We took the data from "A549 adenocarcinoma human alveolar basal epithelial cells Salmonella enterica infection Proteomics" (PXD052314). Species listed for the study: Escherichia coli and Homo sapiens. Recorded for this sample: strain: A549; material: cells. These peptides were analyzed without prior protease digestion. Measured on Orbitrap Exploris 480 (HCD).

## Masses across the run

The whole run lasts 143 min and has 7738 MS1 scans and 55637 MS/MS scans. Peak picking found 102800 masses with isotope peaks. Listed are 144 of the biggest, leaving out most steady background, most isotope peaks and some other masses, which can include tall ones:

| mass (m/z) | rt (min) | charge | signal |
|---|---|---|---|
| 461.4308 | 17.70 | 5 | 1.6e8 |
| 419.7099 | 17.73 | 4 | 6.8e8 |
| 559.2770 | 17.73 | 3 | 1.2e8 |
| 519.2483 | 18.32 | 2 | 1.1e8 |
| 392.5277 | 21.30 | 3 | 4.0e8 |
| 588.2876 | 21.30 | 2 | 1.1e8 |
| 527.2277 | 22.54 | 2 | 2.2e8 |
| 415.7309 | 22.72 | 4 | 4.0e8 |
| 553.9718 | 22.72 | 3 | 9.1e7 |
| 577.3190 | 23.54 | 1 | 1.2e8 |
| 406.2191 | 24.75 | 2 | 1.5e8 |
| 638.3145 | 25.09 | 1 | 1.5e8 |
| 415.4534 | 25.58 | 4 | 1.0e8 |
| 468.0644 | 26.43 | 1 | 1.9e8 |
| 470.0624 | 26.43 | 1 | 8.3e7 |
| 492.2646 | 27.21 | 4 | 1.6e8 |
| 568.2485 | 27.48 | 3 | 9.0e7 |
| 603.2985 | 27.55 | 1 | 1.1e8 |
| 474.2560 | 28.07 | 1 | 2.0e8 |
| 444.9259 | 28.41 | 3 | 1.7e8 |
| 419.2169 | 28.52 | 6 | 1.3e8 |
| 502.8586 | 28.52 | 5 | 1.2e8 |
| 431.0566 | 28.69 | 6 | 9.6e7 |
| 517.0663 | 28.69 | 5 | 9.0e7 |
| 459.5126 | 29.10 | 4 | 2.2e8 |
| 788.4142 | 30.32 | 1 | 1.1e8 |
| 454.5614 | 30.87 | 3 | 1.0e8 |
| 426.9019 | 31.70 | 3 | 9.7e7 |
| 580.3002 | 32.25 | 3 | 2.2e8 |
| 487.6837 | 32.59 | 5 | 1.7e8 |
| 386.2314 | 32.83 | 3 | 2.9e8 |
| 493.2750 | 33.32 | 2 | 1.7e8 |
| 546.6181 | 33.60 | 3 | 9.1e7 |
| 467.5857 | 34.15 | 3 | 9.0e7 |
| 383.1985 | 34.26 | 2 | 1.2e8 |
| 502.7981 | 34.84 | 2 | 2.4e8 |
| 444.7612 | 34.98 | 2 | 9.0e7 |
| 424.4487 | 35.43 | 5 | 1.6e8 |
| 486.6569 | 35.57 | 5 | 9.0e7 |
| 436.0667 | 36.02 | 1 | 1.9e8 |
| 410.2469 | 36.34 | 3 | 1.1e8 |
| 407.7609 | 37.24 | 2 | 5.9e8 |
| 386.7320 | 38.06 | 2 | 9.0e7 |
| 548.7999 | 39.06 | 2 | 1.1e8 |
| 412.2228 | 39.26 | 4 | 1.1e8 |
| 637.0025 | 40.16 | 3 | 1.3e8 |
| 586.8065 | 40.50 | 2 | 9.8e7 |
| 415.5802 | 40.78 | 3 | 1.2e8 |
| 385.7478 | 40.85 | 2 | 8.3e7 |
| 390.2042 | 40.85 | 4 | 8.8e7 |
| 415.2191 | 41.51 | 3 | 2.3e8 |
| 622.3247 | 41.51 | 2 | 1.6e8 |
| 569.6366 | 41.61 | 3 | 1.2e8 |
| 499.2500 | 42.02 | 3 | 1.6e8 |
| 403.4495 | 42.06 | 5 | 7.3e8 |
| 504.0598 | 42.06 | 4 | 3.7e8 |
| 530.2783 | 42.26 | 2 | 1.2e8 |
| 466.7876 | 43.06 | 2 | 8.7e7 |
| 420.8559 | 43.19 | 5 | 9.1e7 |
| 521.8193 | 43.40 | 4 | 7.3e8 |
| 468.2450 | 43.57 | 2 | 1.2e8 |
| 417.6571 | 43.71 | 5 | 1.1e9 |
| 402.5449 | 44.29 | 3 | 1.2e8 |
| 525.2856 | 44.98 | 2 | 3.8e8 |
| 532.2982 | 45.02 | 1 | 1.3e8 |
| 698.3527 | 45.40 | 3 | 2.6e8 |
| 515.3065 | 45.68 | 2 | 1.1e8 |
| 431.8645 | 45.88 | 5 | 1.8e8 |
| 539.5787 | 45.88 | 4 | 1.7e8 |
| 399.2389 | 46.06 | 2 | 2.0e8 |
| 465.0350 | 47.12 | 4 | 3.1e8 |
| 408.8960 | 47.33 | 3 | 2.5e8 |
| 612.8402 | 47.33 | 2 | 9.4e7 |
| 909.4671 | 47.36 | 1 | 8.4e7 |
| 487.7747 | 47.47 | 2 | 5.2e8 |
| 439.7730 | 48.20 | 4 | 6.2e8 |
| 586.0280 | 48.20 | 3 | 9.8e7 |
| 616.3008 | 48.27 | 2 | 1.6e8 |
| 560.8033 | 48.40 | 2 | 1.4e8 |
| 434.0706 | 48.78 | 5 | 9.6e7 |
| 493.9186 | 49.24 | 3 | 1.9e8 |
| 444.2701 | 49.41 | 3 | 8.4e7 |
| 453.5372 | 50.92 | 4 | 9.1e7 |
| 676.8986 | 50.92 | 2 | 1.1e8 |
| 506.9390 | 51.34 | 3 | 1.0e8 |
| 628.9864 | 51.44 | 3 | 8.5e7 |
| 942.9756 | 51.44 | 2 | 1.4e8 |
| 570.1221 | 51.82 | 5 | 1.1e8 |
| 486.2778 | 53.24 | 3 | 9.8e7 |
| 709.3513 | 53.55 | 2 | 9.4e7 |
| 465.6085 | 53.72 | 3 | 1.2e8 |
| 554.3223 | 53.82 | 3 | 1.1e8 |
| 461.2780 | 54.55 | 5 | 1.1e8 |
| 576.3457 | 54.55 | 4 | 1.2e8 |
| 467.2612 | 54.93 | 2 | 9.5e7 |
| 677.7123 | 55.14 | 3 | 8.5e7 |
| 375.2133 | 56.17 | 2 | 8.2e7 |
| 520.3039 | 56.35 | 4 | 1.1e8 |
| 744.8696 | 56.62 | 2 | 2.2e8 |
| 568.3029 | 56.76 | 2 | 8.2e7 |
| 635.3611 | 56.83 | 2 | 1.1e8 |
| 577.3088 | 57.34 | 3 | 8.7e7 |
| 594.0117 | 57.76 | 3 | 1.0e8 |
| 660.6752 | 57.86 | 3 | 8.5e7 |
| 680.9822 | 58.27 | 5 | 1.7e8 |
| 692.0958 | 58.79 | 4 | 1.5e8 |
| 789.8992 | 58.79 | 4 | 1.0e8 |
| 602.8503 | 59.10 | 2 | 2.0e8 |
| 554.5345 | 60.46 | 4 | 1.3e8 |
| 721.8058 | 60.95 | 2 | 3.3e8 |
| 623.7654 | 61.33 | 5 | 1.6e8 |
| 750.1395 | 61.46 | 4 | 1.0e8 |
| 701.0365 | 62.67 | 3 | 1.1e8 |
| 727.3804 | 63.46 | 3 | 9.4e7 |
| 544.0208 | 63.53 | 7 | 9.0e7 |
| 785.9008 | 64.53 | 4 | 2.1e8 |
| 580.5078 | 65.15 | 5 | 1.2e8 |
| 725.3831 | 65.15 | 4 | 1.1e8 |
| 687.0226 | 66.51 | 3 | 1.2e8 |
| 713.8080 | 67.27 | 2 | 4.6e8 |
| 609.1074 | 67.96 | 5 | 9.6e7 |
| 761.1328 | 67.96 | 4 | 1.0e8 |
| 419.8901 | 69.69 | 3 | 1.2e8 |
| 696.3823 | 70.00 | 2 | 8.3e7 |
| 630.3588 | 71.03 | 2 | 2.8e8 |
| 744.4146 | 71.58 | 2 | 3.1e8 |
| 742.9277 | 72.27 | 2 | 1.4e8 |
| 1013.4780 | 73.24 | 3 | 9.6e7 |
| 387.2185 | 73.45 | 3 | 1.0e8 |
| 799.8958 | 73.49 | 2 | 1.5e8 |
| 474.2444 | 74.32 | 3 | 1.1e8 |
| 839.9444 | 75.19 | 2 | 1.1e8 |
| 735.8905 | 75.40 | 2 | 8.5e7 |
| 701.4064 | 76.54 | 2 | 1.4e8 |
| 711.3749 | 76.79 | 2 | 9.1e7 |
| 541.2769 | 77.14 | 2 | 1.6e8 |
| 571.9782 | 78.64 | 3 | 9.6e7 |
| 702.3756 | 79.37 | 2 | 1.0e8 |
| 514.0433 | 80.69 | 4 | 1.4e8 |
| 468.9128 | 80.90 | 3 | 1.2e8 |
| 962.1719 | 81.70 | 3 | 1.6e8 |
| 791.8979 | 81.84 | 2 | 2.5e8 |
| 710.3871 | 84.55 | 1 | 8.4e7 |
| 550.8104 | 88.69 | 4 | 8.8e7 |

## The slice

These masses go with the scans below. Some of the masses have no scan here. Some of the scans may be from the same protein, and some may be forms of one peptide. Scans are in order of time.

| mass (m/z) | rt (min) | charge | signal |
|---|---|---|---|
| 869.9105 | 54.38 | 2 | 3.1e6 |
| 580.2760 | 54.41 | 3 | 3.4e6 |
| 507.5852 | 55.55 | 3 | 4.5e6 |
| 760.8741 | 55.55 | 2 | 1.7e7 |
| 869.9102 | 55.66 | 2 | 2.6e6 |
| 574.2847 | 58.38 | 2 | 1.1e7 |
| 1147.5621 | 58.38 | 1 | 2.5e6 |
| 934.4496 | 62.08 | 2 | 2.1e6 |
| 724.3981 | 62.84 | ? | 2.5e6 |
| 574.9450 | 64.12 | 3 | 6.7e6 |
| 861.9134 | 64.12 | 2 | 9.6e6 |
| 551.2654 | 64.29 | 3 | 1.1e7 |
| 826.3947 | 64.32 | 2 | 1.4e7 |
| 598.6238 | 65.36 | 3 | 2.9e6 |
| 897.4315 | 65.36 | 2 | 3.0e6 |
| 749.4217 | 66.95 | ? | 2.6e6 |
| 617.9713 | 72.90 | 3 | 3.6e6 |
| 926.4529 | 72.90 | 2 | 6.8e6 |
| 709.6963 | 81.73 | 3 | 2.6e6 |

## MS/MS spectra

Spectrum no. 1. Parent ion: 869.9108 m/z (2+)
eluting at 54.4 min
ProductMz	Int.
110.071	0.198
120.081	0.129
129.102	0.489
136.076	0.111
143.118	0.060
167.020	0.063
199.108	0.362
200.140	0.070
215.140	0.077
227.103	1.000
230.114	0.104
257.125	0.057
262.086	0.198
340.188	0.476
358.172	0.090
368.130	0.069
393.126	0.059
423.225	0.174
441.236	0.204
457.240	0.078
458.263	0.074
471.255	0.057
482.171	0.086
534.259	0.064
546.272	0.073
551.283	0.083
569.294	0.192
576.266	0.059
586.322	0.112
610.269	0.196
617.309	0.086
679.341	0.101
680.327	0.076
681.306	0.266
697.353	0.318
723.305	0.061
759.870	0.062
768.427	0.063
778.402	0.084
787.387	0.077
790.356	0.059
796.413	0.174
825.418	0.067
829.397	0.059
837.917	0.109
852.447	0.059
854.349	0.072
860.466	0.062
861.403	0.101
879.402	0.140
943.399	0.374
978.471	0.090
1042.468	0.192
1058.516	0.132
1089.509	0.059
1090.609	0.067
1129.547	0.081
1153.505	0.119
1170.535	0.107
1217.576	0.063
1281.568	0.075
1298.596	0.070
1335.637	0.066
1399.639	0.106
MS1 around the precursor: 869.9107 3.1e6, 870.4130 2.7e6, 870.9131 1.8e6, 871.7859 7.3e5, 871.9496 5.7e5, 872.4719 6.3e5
Ions assigned: 368.13 is y3 +M[Oxidation]MA | 482.17 is y4 +N | 610.27 is y5 +K | 681.31 is y6 +A | 943.40 is y8 +FD | 1042.47 is y9 +V | 1170.54 is y10 +Q | 1298.60 is y11 +Q | 1399.64 is y12 +T | 227.10 is b2 +PE | 340.19 is b3 +L | 441.24 is b4 +T | 569.29 is b5 +Q | 697.35 is b6 +Q | 796.41 is b7 +V | 1058.52 is b9 +FD | 1129.55 is b10 +A | 759.87 is b13^2 +KNM[Oxidation] | 546.27 is y5-CH4SO | 617.31 is y6-CH4SO | 879.40 is y8-CH4SO | 978.47 is y9-CH4SO | 1153.51 is y10-NH3 | 1281.57 is y11-NH3 | 1335.64 is y12-CH4SO | 423.23 is b4-H2O | 551.28 is b5-H2O | 679.34 is b6-H2O | 680.33 is b6-NH3 | 778.40 is b7-H2O | 199.11 is a2 | 768.43 is a7 | 837.92 is precursor-CH4SO^2 | 861.40 is precursor-NH3^2 | 200.14 is int. AK | 215.14 is int. LT | 230.11 is int. TQ | 257.13 is int. QQ | 262.09 is int. NM[Oxidation] | 358.17 is int. TQQ | 393.13 is int. NM[Oxidation]M | 457.24 is int. TQQV | 471.26 is int. LTQQ | 120.08 is imm. F
Proposed peptide: PELTQQVFDAKNM[Oxidation]MA (fairly high, 95%) / PELTQQVFDAKNMM[Oxidation]A (very low, 5%)
From: Tubulin beta chain (TUBB, P07437)

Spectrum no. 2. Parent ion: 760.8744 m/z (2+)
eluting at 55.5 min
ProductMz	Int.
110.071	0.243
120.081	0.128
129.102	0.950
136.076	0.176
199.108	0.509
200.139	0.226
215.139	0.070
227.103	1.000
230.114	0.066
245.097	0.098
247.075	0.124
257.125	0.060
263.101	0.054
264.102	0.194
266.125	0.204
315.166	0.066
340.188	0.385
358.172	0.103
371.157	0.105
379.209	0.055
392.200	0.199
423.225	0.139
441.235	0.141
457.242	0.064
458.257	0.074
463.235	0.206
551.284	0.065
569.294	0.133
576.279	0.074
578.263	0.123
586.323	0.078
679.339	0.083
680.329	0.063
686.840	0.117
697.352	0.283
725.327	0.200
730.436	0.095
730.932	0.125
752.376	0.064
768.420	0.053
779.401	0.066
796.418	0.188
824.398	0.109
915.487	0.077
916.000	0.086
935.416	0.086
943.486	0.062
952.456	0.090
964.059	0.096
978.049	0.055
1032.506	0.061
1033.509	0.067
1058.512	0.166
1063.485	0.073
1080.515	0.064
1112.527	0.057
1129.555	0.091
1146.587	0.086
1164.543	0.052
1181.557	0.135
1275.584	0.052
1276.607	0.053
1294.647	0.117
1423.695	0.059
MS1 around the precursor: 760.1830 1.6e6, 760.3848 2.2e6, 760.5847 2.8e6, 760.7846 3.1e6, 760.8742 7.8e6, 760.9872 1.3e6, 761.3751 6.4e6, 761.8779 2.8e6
Compared with scan 1, this peptide measures about 218.07 Da lighter. Recurring here: scan 1's b2, b3, b4, b5, b6, b7, b9 and b10. Moved by the same mass: that scan's y4 to 264.10 (y2 here), y5 to 392.20 (y3 here), y6 to 463.24 (y4 here), y8 to 725.33 (y6 here), y9 to 824.40 (y7 here).
Ions assigned: 264.10 is y2 +NM | 392.20 is y3 +K | 463.24 is y4 +A | 578.26 is y5 +D | 725.33 is y6 +F | 824.40 is y7 +V | 952.46 is y8 +Q | 1080.52 is y9 +Q | 1181.56 is y10 +T | 1294.65 is y11 +L | 1423.70 is y12 +E | 227.10 is b2 +PE | 340.19 is b3 +L | 441.24 is b4 +T | 569.29 is b5 +Q | 697.35 is b6 +Q | 796.42 is b7 +V | 943.49 is b8 +F | 1058.51 is b9 +D | 1129.56 is b10 +A | 247.08 is y2-NH3 | 1063.49 is y9-NH3 | 1164.54 is y10-NH3 | 423.23 is b4-H2O | 551.28 is b5-H2O | 679.34 is b6-H2O | 680.33 is b6-NH3 | 779.40 is b7-NH3 | 1112.53 is b10-NH3 | 199.11 is a2 | 768.42 is a7 | 200.14 is int. AK | 215.14 is int. LT | 230.11 is int. TQ | 257.13 is int. QQ | 263.10 is int. FD | 315.17 is int. DAK | 358.17 is int. TQQ | 457.24 is int. TQQV | 120.08 is imm. F
Proposed peptide: PELTQQVFDAKNM (high, 99%)
From: Tubulin beta chain (TUBB, P07437)

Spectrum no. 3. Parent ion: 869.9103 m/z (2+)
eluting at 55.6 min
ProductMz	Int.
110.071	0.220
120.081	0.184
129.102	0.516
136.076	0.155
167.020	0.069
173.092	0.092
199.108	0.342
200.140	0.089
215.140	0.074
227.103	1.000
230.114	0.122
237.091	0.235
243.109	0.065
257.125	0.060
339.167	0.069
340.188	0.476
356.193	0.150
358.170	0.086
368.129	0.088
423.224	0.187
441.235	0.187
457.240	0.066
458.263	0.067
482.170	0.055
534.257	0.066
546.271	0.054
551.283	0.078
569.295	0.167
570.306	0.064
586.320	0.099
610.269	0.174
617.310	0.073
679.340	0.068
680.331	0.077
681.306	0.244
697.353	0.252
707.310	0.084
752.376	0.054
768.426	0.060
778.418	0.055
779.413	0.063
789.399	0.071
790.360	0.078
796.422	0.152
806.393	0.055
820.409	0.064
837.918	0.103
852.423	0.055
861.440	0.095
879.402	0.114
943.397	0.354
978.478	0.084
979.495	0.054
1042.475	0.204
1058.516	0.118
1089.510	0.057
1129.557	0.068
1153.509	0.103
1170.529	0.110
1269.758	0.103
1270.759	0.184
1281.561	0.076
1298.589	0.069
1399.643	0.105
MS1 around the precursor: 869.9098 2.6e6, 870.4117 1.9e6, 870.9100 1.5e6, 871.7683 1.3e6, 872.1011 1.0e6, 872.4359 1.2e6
The same precursor as scan 1. A modification may sit on another residue here, which would move the fragments between the two sites. Recurring here: that scan's y4, y5, y6, y8, y9, y10, y11 and y12.
Ions assigned: 237.09 is y2 +M[Oxidation]A | 368.13 is y3 +M | 482.17 is y4 +N | 610.27 is y5 +K | 681.31 is y6 +A | 943.40 is y8 +FD | 1042.48 is y9 +V | 1170.53 is y10 +Q | 1298.59 is y11 +Q | 1399.64 is y12 +T | 227.10 is b2 +PE | 340.19 is b3 +L | 441.24 is b4 +T | 569.30 is b5 +Q | 697.35 is b6 +Q | 796.42 is b7 +V | 1058.52 is b9 +FD | 1129.56 is b10 +A | 173.09 is y2-CH4SO | 546.27 is y5-CH4SO | 617.31 is y6-CH4SO | 879.40 is y8-CH4SO | 978.48 is y9-CH4SO | 1153.51 is y10-NH3 | 1281.56 is y11-NH3 | 423.22 is b4-H2O | 551.28 is b5-H2O | 679.34 is b6-H2O | 680.33 is b6-NH3 | 778.42 is b7-H2O | 199.11 is a2 | 768.43 is a7 | 837.92 is precursor-CH4SO^2 | 200.14 is int. AK | 215.14 is int. LT | 230.11 is int. TQ | 257.13 is int. QQ | 356.19 is int. QQV | 358.17 is int. TQQ | 457.24 is int. TQQV | 120.08 is imm. F
Proposed peptide: PELTQQVFDAKNMM[Oxidation]A (fairly high, 95%)
From: Tubulin beta chain (TUBB, P07437)

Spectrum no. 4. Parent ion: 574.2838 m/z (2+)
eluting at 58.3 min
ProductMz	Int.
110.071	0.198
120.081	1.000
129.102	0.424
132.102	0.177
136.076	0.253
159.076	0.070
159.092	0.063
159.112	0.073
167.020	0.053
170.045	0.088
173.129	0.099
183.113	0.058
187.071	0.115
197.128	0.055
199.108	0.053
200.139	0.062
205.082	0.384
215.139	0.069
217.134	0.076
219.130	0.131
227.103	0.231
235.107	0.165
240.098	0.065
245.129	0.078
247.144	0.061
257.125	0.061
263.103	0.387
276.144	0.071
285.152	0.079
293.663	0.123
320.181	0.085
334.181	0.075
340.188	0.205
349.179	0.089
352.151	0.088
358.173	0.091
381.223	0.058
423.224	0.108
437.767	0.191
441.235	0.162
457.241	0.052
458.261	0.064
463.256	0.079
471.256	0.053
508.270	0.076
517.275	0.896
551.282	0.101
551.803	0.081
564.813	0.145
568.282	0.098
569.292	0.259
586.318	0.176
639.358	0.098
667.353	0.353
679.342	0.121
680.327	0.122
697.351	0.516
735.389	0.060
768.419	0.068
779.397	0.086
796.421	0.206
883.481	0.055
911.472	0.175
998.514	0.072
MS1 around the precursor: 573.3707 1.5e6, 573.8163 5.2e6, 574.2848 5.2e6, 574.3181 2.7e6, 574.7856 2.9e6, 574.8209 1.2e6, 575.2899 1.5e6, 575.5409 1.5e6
Relative to scan 2, the neutral mass is about 373.18 Da lighter. The peaks in common include scan 2's b2, b3, b4, b5, b6 and b7. Shifted by that mass: scan 2's y5 to 205.08 (y2 here), y6 to 352.15 (y3 here).
Ions assigned: 205.08 is y2 +DA | 352.15 is y3 +F | 227.10 is b2 +PE | 340.19 is b3 +L | 441.24 is b4 +T | 569.29 is b5 +Q | 697.35 is b6 +Q | 796.42 is b7 +V | 187.07 is y2-H2O | 423.22 is b4-H2O | 551.28 is b5-H2O | 679.34 is b6-H2O | 680.33 is b6-NH3 | 779.40 is b7-NH3 | 199.11 is a2 | 358.17 is int. TQQ | 457.24 is int. TQQV | 471.26 is int. LTQQ | 120.08 is imm. F
Proposed peptide: PELTQQVFDA (high, 99%)
From: Tubulin beta chain (TUBB, P07437)

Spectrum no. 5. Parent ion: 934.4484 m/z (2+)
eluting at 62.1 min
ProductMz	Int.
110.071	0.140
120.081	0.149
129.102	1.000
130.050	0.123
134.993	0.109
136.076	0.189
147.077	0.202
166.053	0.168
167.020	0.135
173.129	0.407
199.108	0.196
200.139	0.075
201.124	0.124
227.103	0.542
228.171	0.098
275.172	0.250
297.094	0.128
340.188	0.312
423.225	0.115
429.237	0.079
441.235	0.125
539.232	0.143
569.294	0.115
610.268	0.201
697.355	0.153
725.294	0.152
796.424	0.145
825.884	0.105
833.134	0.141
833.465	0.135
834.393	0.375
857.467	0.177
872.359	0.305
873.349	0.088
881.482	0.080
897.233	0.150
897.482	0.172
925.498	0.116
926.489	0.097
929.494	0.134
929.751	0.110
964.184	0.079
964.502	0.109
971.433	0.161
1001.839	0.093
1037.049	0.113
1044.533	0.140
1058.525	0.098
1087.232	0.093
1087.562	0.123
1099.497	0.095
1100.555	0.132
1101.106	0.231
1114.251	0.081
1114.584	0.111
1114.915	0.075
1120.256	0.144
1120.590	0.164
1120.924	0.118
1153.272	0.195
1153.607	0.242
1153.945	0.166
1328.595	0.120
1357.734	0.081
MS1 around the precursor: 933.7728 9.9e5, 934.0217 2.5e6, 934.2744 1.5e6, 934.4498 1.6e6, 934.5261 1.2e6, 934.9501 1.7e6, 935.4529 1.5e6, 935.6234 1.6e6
Ions assigned: 166.05 is y1 +M[Oxidation] | 297.09 is y2 +M | 539.23 is y4 +KN | 610.27 is y5 +A | 725.29 is y6 +D | 872.36 is y7 +F | 971.43 is y8 +V | 1099.50 is y9 +Q | 1328.60 is y11 +TQ | 834.39 is y14^2 +PEL | 201.12 is b2 +TV | 825.88 is y14-NH3^2 | 173.13 is a2 | 340.19 is int. PEL | 441.24 is int. PELT | 569.29 is int. PELTQ | 697.36 is int. PELTQQ | 120.08 is imm. F
Proposed peptide: TVPELTQQVFDAKNMM[Oxidation] (medium, 75%) / TVPELTQQVFDAKNM[Oxidation]M (very low, 25%)
From: Tubulin beta chain (TUBB, P07437)

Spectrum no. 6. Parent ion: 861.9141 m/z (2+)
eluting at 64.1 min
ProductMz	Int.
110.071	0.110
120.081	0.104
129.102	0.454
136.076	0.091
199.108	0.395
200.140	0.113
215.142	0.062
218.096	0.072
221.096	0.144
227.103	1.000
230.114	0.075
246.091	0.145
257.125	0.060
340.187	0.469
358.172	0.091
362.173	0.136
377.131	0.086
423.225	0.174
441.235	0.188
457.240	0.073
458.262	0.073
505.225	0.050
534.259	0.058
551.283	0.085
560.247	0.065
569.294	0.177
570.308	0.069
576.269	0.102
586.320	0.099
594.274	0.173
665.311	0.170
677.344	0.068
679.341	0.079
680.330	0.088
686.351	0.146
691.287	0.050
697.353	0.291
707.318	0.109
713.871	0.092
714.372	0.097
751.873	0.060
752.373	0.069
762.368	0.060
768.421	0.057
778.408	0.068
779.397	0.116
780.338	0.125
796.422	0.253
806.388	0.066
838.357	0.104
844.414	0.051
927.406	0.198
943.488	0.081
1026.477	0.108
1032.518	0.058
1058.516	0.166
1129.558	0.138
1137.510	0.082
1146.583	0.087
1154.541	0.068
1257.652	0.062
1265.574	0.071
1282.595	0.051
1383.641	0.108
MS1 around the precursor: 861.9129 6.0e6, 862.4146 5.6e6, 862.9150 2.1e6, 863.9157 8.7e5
Relative to scan 3, the neutral mass is about 15.99 Da lighter. Recurring here: scan 3's b2, b3, b4, b5, b6, b7, b9 and b10. Moved by the same mass: that scan's y2 to 221.10, y5 to 594.27, y6 to 665.31, y8 to 927.41, y9 to 1026.48.
Ions assigned: 221.10 is y2 +MA | 594.27 is y5 +KNM | 665.31 is y6 +A | 780.34 is y7 +D | 927.41 is y8 +F | 1026.48 is y9 +V | 1154.54 is y10 +Q | 1282.60 is y11 +Q | 1383.64 is y12 +T | 227.10 is b2 +PE | 340.19 is b3 +L | 441.24 is b4 +T | 569.29 is b5 +Q | 697.35 is b6 +Q | 796.42 is b7 +V | 943.49 is b8 +F | 1058.52 is b9 +D | 1129.56 is b10 +A | 1257.65 is b11 +K | 686.35 is b12^2 +N | 751.87 is b13^2 +M | 505.23 is y9-NH3^2 | 1137.51 is y10-NH3 | 1265.57 is y11-NH3 | 423.23 is b4-H2O | 551.28 is b5-H2O | 679.34 is b6-H2O | 680.33 is b6-NH3 | 778.41 is b7-H2O | 779.40 is b7-NH3 | 677.34 is b12-H2O^2 | 199.11 is a2 | 768.42 is a7 | 200.14 is int. AK | 215.14 is int. LT | 218.10 is int. NM-CO | 230.11 is int. TQ | 246.09 is int. NM | 257.13 is int. QQ | 358.17 is int. TQQ | 362.17 is int. VFD | 377.13 is int. NMM | 457.24 is int. TQQV | 120.08 is imm. F | 752.37 is b13^2 isotope
Proposed peptide: PELTQQVFDAKNMMA (high, 99%)
From: Tubulin beta chain (TUBB, P07437)

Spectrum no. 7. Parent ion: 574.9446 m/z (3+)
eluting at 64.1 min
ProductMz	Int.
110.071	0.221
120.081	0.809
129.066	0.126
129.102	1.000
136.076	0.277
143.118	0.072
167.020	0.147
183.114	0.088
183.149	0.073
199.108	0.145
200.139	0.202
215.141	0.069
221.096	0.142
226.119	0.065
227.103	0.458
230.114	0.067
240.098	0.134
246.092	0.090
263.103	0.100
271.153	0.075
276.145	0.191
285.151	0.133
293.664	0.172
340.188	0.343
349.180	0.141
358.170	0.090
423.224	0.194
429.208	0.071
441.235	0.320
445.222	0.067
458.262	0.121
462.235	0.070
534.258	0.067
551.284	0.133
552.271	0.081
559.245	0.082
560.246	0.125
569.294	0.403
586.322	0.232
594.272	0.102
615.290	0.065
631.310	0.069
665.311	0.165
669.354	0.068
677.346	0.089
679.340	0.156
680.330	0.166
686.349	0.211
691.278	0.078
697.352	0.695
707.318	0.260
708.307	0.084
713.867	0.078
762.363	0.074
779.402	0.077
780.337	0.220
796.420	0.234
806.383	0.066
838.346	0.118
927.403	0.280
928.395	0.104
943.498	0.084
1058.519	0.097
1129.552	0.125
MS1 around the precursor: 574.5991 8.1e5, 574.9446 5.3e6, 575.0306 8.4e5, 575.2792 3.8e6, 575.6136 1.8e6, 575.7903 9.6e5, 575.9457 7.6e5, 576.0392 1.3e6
The same neutral mass as scan 6, at another charge and at about the same time. Shared peaks include that scan's b9, b10, b12^2, y2, y5, y6, y7 and y8.
Ions assigned: 221.10 is y2 +MA | 594.27 is y5 +KNM | 665.31 is y6 +A | 780.34 is y7 +D | 927.40 is y8 +F | 227.10 is b2 +PE | 340.19 is b3 +L | 441.24 is b4 +T | 569.29 is b5 +Q | 697.35 is b6 +Q | 796.42 is b7 +V | 1058.52 is b9 +FD | 1129.55 is b10 +A | 686.35 is b12^2 +KN | 423.22 is b4-H2O | 551.28 is b5-H2O | 552.27 is b5-NH3 | 679.34 is b6-H2O | 680.33 is b6-NH3 | 677.35 is b12-H2O^2 | 199.11 is a2 | 669.35 is a6 | 200.14 is int. AK | 215.14 is int. LT | 230.11 is int. TQ | 246.09 is int. NM | 263.10 is int. FD | 358.17 is int. TQQ | 429.21 is int. DAKN | 445.22 is int. AKNM | 462.24 is int. FDAK | 120.08 is imm. F
Proposed peptide: PELTQQVFDAKNMMA (high, 99%)
From: Tubulin beta chain (TUBB, P07437)

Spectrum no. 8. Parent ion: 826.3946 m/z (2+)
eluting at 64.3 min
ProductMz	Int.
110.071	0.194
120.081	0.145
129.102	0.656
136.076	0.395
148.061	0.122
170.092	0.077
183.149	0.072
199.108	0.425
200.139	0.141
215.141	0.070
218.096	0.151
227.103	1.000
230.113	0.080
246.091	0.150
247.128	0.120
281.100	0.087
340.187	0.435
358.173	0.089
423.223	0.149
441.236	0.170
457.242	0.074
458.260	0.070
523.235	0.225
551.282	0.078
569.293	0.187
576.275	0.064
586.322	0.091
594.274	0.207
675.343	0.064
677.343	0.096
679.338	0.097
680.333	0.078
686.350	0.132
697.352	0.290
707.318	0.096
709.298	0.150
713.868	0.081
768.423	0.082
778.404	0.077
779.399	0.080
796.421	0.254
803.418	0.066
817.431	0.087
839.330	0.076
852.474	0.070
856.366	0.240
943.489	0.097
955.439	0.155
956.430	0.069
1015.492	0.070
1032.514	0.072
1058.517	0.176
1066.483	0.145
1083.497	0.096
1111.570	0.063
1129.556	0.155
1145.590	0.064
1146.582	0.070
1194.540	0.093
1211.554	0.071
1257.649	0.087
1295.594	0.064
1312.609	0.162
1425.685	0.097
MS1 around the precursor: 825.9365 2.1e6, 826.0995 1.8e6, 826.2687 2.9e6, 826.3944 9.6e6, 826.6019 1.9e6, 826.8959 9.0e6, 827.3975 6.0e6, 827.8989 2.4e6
Compared with scan 7, the neutral mass is about 71.04 Da lighter. Recurring here: that scan's b3, b4, b5, b6, b7, b9, b10 and b12^2. Shifted by that mass: that scan's y5 to 523.24 (y4 here), y6 to 594.27 (y5 here), y7 to 709.30 (y6 here), y8 to 856.37 (y7 here).
Ions assigned: 281.10 is y2 +MM | 523.24 is y4 +KN | 594.27 is y5 +A | 709.30 is y6 +D | 856.37 is y7 +F | 955.44 is y8 +V | 1083.50 is y9 +Q | 1211.55 is y10 +Q | 1312.61 is y11 +T | 1425.69 is y12 +L | 227.10 is b2 +PE | 340.19 is b3 +L | 441.24 is b4 +T | 569.29 is b5 +Q | 697.35 is b6 +Q | 796.42 is b7 +V | 943.49 is b8 +F | 1058.52 is b9 +D | 1129.56 is b10 +A | 1257.65 is b11 +K | 686.35 is b12^2 +N | 1194.54 is y10-NH3 | 423.22 is b4-H2O | 551.28 is b5-H2O | 679.34 is b6-H2O | 778.40 is b7-H2O | 779.40 is b7-NH3 | 677.34 is b12-H2O^2 | 199.11 is a2 | 768.42 is a7 | 200.14 is int. AK | 215.14 is int. LT | 218.10 is int. NM-CO | 230.11 is int. TQ | 246.09 is int. NM | 358.17 is int. TQQ | 457.24 is int. TQQV | 120.08 is imm. F
Proposed peptide: PELTQQVFDAKNMM (high, 99%)
From: Tubulin beta chain (TUBB, P07437)

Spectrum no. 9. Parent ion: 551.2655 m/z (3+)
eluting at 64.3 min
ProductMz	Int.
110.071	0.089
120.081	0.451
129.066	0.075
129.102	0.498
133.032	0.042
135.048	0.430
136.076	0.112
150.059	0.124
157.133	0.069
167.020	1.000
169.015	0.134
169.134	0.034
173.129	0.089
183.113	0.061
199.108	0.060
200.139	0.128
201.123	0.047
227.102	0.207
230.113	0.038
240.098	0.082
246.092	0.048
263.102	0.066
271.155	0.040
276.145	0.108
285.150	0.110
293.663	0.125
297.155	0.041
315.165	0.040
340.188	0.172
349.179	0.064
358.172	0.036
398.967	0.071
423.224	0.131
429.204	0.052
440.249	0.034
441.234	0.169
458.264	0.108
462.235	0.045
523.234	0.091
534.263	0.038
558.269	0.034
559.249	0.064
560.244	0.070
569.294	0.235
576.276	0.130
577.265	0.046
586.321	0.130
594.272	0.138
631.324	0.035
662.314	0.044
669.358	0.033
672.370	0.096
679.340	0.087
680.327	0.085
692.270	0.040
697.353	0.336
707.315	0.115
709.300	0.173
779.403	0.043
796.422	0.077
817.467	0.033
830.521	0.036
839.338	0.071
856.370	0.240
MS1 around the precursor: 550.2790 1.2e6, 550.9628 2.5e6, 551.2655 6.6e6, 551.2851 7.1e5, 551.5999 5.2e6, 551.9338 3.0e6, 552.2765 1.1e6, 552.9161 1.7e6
Same neutral mass as scan 8, at another charge and at about the same time. Shared peaks include that scan's b4, b5, b6, b7, y4, y5, y6 and y7.
Ions assigned: 150.06 is y1 +M | 523.23 is y4 +KNM | 594.27 is y5 +A | 709.30 is y6 +D | 856.37 is y7 +F | 227.10 is b2 +PE | 340.19 is b3 +L | 441.23 is b4 +T | 569.29 is b5 +Q | 697.35 is b6 +Q | 796.42 is b7 +V | 692.27 is y6-NH3 | 839.34 is y7-NH3 | 423.22 is b4-H2O | 679.34 is b6-H2O | 680.33 is b6-NH3 | 779.40 is b7-NH3 | 199.11 is a2 | 669.36 is a6 | 315.17 is int. DAK | 358.17 is int. TQQ | 462.24 is int. FDAK | 120.08 is imm. F
Proposed peptide: PELTQQVFDAKNMM (high, 99%)
From: Tubulin beta chain (TUBB, P07437)

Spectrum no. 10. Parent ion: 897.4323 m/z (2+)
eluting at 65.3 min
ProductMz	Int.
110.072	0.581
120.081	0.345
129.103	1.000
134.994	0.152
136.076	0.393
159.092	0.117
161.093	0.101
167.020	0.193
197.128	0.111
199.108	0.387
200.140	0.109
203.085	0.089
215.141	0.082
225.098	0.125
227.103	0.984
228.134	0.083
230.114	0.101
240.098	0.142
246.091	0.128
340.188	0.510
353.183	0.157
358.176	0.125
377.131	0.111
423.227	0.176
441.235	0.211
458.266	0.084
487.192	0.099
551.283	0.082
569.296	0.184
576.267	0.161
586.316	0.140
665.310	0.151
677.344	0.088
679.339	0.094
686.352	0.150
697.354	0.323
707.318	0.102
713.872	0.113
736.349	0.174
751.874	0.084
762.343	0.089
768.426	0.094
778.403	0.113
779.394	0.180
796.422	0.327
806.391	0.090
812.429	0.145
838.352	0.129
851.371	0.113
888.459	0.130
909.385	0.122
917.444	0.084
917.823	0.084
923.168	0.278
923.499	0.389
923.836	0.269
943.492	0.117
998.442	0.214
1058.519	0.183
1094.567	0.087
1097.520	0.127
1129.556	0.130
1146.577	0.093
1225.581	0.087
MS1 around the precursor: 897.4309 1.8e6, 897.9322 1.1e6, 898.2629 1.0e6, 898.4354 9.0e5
Relative to scan 6, the neutral mass is about 71.04 Da heavier. Shared peaks include scan 6's b5, b6, b7, b8, b9, b10, b12^2 and b13^2. Shifted by that mass: that scan's y5 to 665.31 (y6 here), y6 to 736.35 (y7 here), y7 to 851.37 (y8 here), y8 to 998.44 (y9 here), y9 to 1097.52 (y10 here).
Ions assigned: 161.09 is y2 +AA | 665.31 is y6 | 736.35 is y7 +A | 851.37 is y8 +D | 998.44 is y9 +F | 1097.52 is y10 +V | 1225.58 is y11 +Q | 227.10 is b2 +PE | 340.19 is b3 +L | 441.24 is b4 +T | 569.30 is b5 +Q | 697.35 is b6 +Q | 796.42 is b7 +V | 943.49 is b8 +F | 1058.52 is b9 +D | 1129.56 is b10 +A | 686.35 is b12^2 +KN | 751.87 is b13^2 +M | 423.23 is b4-H2O | 551.28 is b5-H2O | 679.34 is b6-H2O | 779.39 is b7-NH3 | 677.34 is b12-H2O^2 | 199.11 is a2 | 768.43 is a7 | 197.13 is int. LT-H2O | 200.14 is int. AK | 203.09 is int. MA | 215.14 is int. LT | 228.13 is int. QV | 230.11 is int. TQ | 246.09 is int. NM | 358.18 is int. TQQ | 377.13 is int. NMM | 120.08 is imm. F
Proposed peptide: PELTQQVFDAKNMMAA (high, 99%)
From: Tubulin beta chain (TUBB, P07437)

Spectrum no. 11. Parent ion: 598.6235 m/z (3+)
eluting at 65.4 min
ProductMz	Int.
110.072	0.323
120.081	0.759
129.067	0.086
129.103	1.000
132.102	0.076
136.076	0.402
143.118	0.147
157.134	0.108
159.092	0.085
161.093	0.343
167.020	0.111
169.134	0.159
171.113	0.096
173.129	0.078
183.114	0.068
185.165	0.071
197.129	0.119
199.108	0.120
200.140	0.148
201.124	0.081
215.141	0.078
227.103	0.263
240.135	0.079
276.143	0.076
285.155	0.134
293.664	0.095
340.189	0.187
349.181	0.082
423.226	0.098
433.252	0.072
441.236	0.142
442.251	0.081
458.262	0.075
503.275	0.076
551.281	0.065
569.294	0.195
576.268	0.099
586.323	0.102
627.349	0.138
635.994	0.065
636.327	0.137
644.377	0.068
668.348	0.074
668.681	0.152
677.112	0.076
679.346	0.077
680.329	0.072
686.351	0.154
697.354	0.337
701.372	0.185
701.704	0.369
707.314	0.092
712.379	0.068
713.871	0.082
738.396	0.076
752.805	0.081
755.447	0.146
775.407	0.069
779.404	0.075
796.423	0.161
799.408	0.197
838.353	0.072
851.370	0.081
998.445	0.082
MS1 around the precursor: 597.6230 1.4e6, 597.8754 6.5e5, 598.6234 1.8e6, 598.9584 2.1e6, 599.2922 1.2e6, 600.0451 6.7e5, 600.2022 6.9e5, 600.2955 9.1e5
Same neutral mass as scan 10, in a different charge state and at about the same time. The peaks in common include that scan's b4, b5, b6, b7, b12^2, y2, y8 and y9.
Ions assigned: 161.09 is y2 +AA | 851.37 is y8 | 998.45 is y9 +F | 227.10 is b2 +PE | 340.19 is b3 +L | 441.24 is b4 +T | 569.29 is b5 +Q | 697.35 is b6 +Q | 796.42 is b7 +V | 686.35 is b12^2 | 423.23 is b4-H2O | 551.28 is b5-H2O | 679.35 is b6-H2O | 680.33 is b6-NH3 | 199.11 is a2 | 120.08 is imm. F
Proposed peptide: PELTQQVFDAKNMMAA (high, 99%)
From: Tubulin beta chain (TUBB, P07437)

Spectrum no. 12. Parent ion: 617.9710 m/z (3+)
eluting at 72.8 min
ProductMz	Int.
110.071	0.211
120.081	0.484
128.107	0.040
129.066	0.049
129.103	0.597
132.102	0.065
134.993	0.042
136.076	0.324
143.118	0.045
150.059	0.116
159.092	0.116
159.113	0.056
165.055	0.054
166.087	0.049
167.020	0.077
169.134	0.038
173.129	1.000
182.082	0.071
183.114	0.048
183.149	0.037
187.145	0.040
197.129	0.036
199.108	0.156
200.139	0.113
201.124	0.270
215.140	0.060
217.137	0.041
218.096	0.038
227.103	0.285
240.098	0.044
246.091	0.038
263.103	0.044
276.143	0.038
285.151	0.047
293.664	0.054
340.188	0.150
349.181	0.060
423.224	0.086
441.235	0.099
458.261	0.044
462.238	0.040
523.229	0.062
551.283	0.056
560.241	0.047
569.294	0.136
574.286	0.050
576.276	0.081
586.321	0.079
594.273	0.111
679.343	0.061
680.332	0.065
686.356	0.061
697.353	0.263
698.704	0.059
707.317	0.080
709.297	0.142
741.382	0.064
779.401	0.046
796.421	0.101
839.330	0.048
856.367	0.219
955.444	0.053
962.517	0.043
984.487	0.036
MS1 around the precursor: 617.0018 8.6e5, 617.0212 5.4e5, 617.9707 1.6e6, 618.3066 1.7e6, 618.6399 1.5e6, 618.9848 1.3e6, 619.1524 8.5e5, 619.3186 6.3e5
Compared with scan 9, the neutral mass is about 200.12 Da heavier. Recurring here: scan 9's y1, y4, y5, y6 and y7.
Ions assigned: 150.06 is y1 +M | 523.23 is y4 +KNM | 594.27 is y5 +A | 709.30 is y6 +D | 856.37 is y7 +F | 955.44 is y8 +V | 201.12 is b2 +TV | 839.33 is y7-NH3 | 183.11 is b2-H2O | 173.13 is a2 | 340.19 is int. PEL | 441.24 is int. PELT | 569.29 is int. PELTQ | 697.35 is int. PELTQQ | 120.08 is imm. F
Proposed peptide: TVPELTQQVFDAKNMM (fairly high, 90%)
From: Tubulin beta chain (TUBB, P07437)

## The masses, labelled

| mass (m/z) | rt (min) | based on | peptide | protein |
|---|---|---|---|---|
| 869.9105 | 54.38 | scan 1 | PELTQQVFDAKNM[Oxidation]MA (site uncertain) | TUBB |
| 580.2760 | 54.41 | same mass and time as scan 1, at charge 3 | PELTQQVFDAKNM[Oxidation]MA (site uncertain) | TUBB |
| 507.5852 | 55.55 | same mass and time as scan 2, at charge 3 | PELTQQVFDAKNM | TUBB |
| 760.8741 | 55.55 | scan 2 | PELTQQVFDAKNM | TUBB |
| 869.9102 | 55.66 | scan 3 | PELTQQVFDAKNMM[Oxidation]A | TUBB |
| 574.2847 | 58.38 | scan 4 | PELTQQVFDA | TUBB |
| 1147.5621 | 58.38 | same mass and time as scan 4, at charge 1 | PELTQQVFDA | TUBB |
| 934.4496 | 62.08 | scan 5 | TVPELTQQVFDAKNMM[Oxidation] (site uncertain) | TUBB |
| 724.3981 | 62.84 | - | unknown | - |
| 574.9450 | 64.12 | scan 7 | PELTQQVFDAKNMMA | TUBB |
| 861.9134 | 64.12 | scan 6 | PELTQQVFDAKNMMA | TUBB |
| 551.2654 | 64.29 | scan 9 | PELTQQVFDAKNMM | TUBB |
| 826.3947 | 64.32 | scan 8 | PELTQQVFDAKNMM | TUBB |
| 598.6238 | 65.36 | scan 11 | PELTQQVFDAKNMMAA | TUBB |
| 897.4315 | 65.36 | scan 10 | PELTQQVFDAKNMMAA | TUBB |
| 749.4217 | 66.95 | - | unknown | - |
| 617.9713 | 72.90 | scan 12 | TVPELTQQVFDAKNMM | TUBB |
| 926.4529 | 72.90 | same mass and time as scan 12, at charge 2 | TVPELTQQVFDAKNMM | TUBB |
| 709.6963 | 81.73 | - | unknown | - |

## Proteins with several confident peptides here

- Scans 1, 2, 3, 4, 5, 6, 7, 8, 9, 10, 11 and 12: 6 peptides of Tubulin beta chain (TUBB, P07437). These scans cover residues 285-302 of its 444 residues.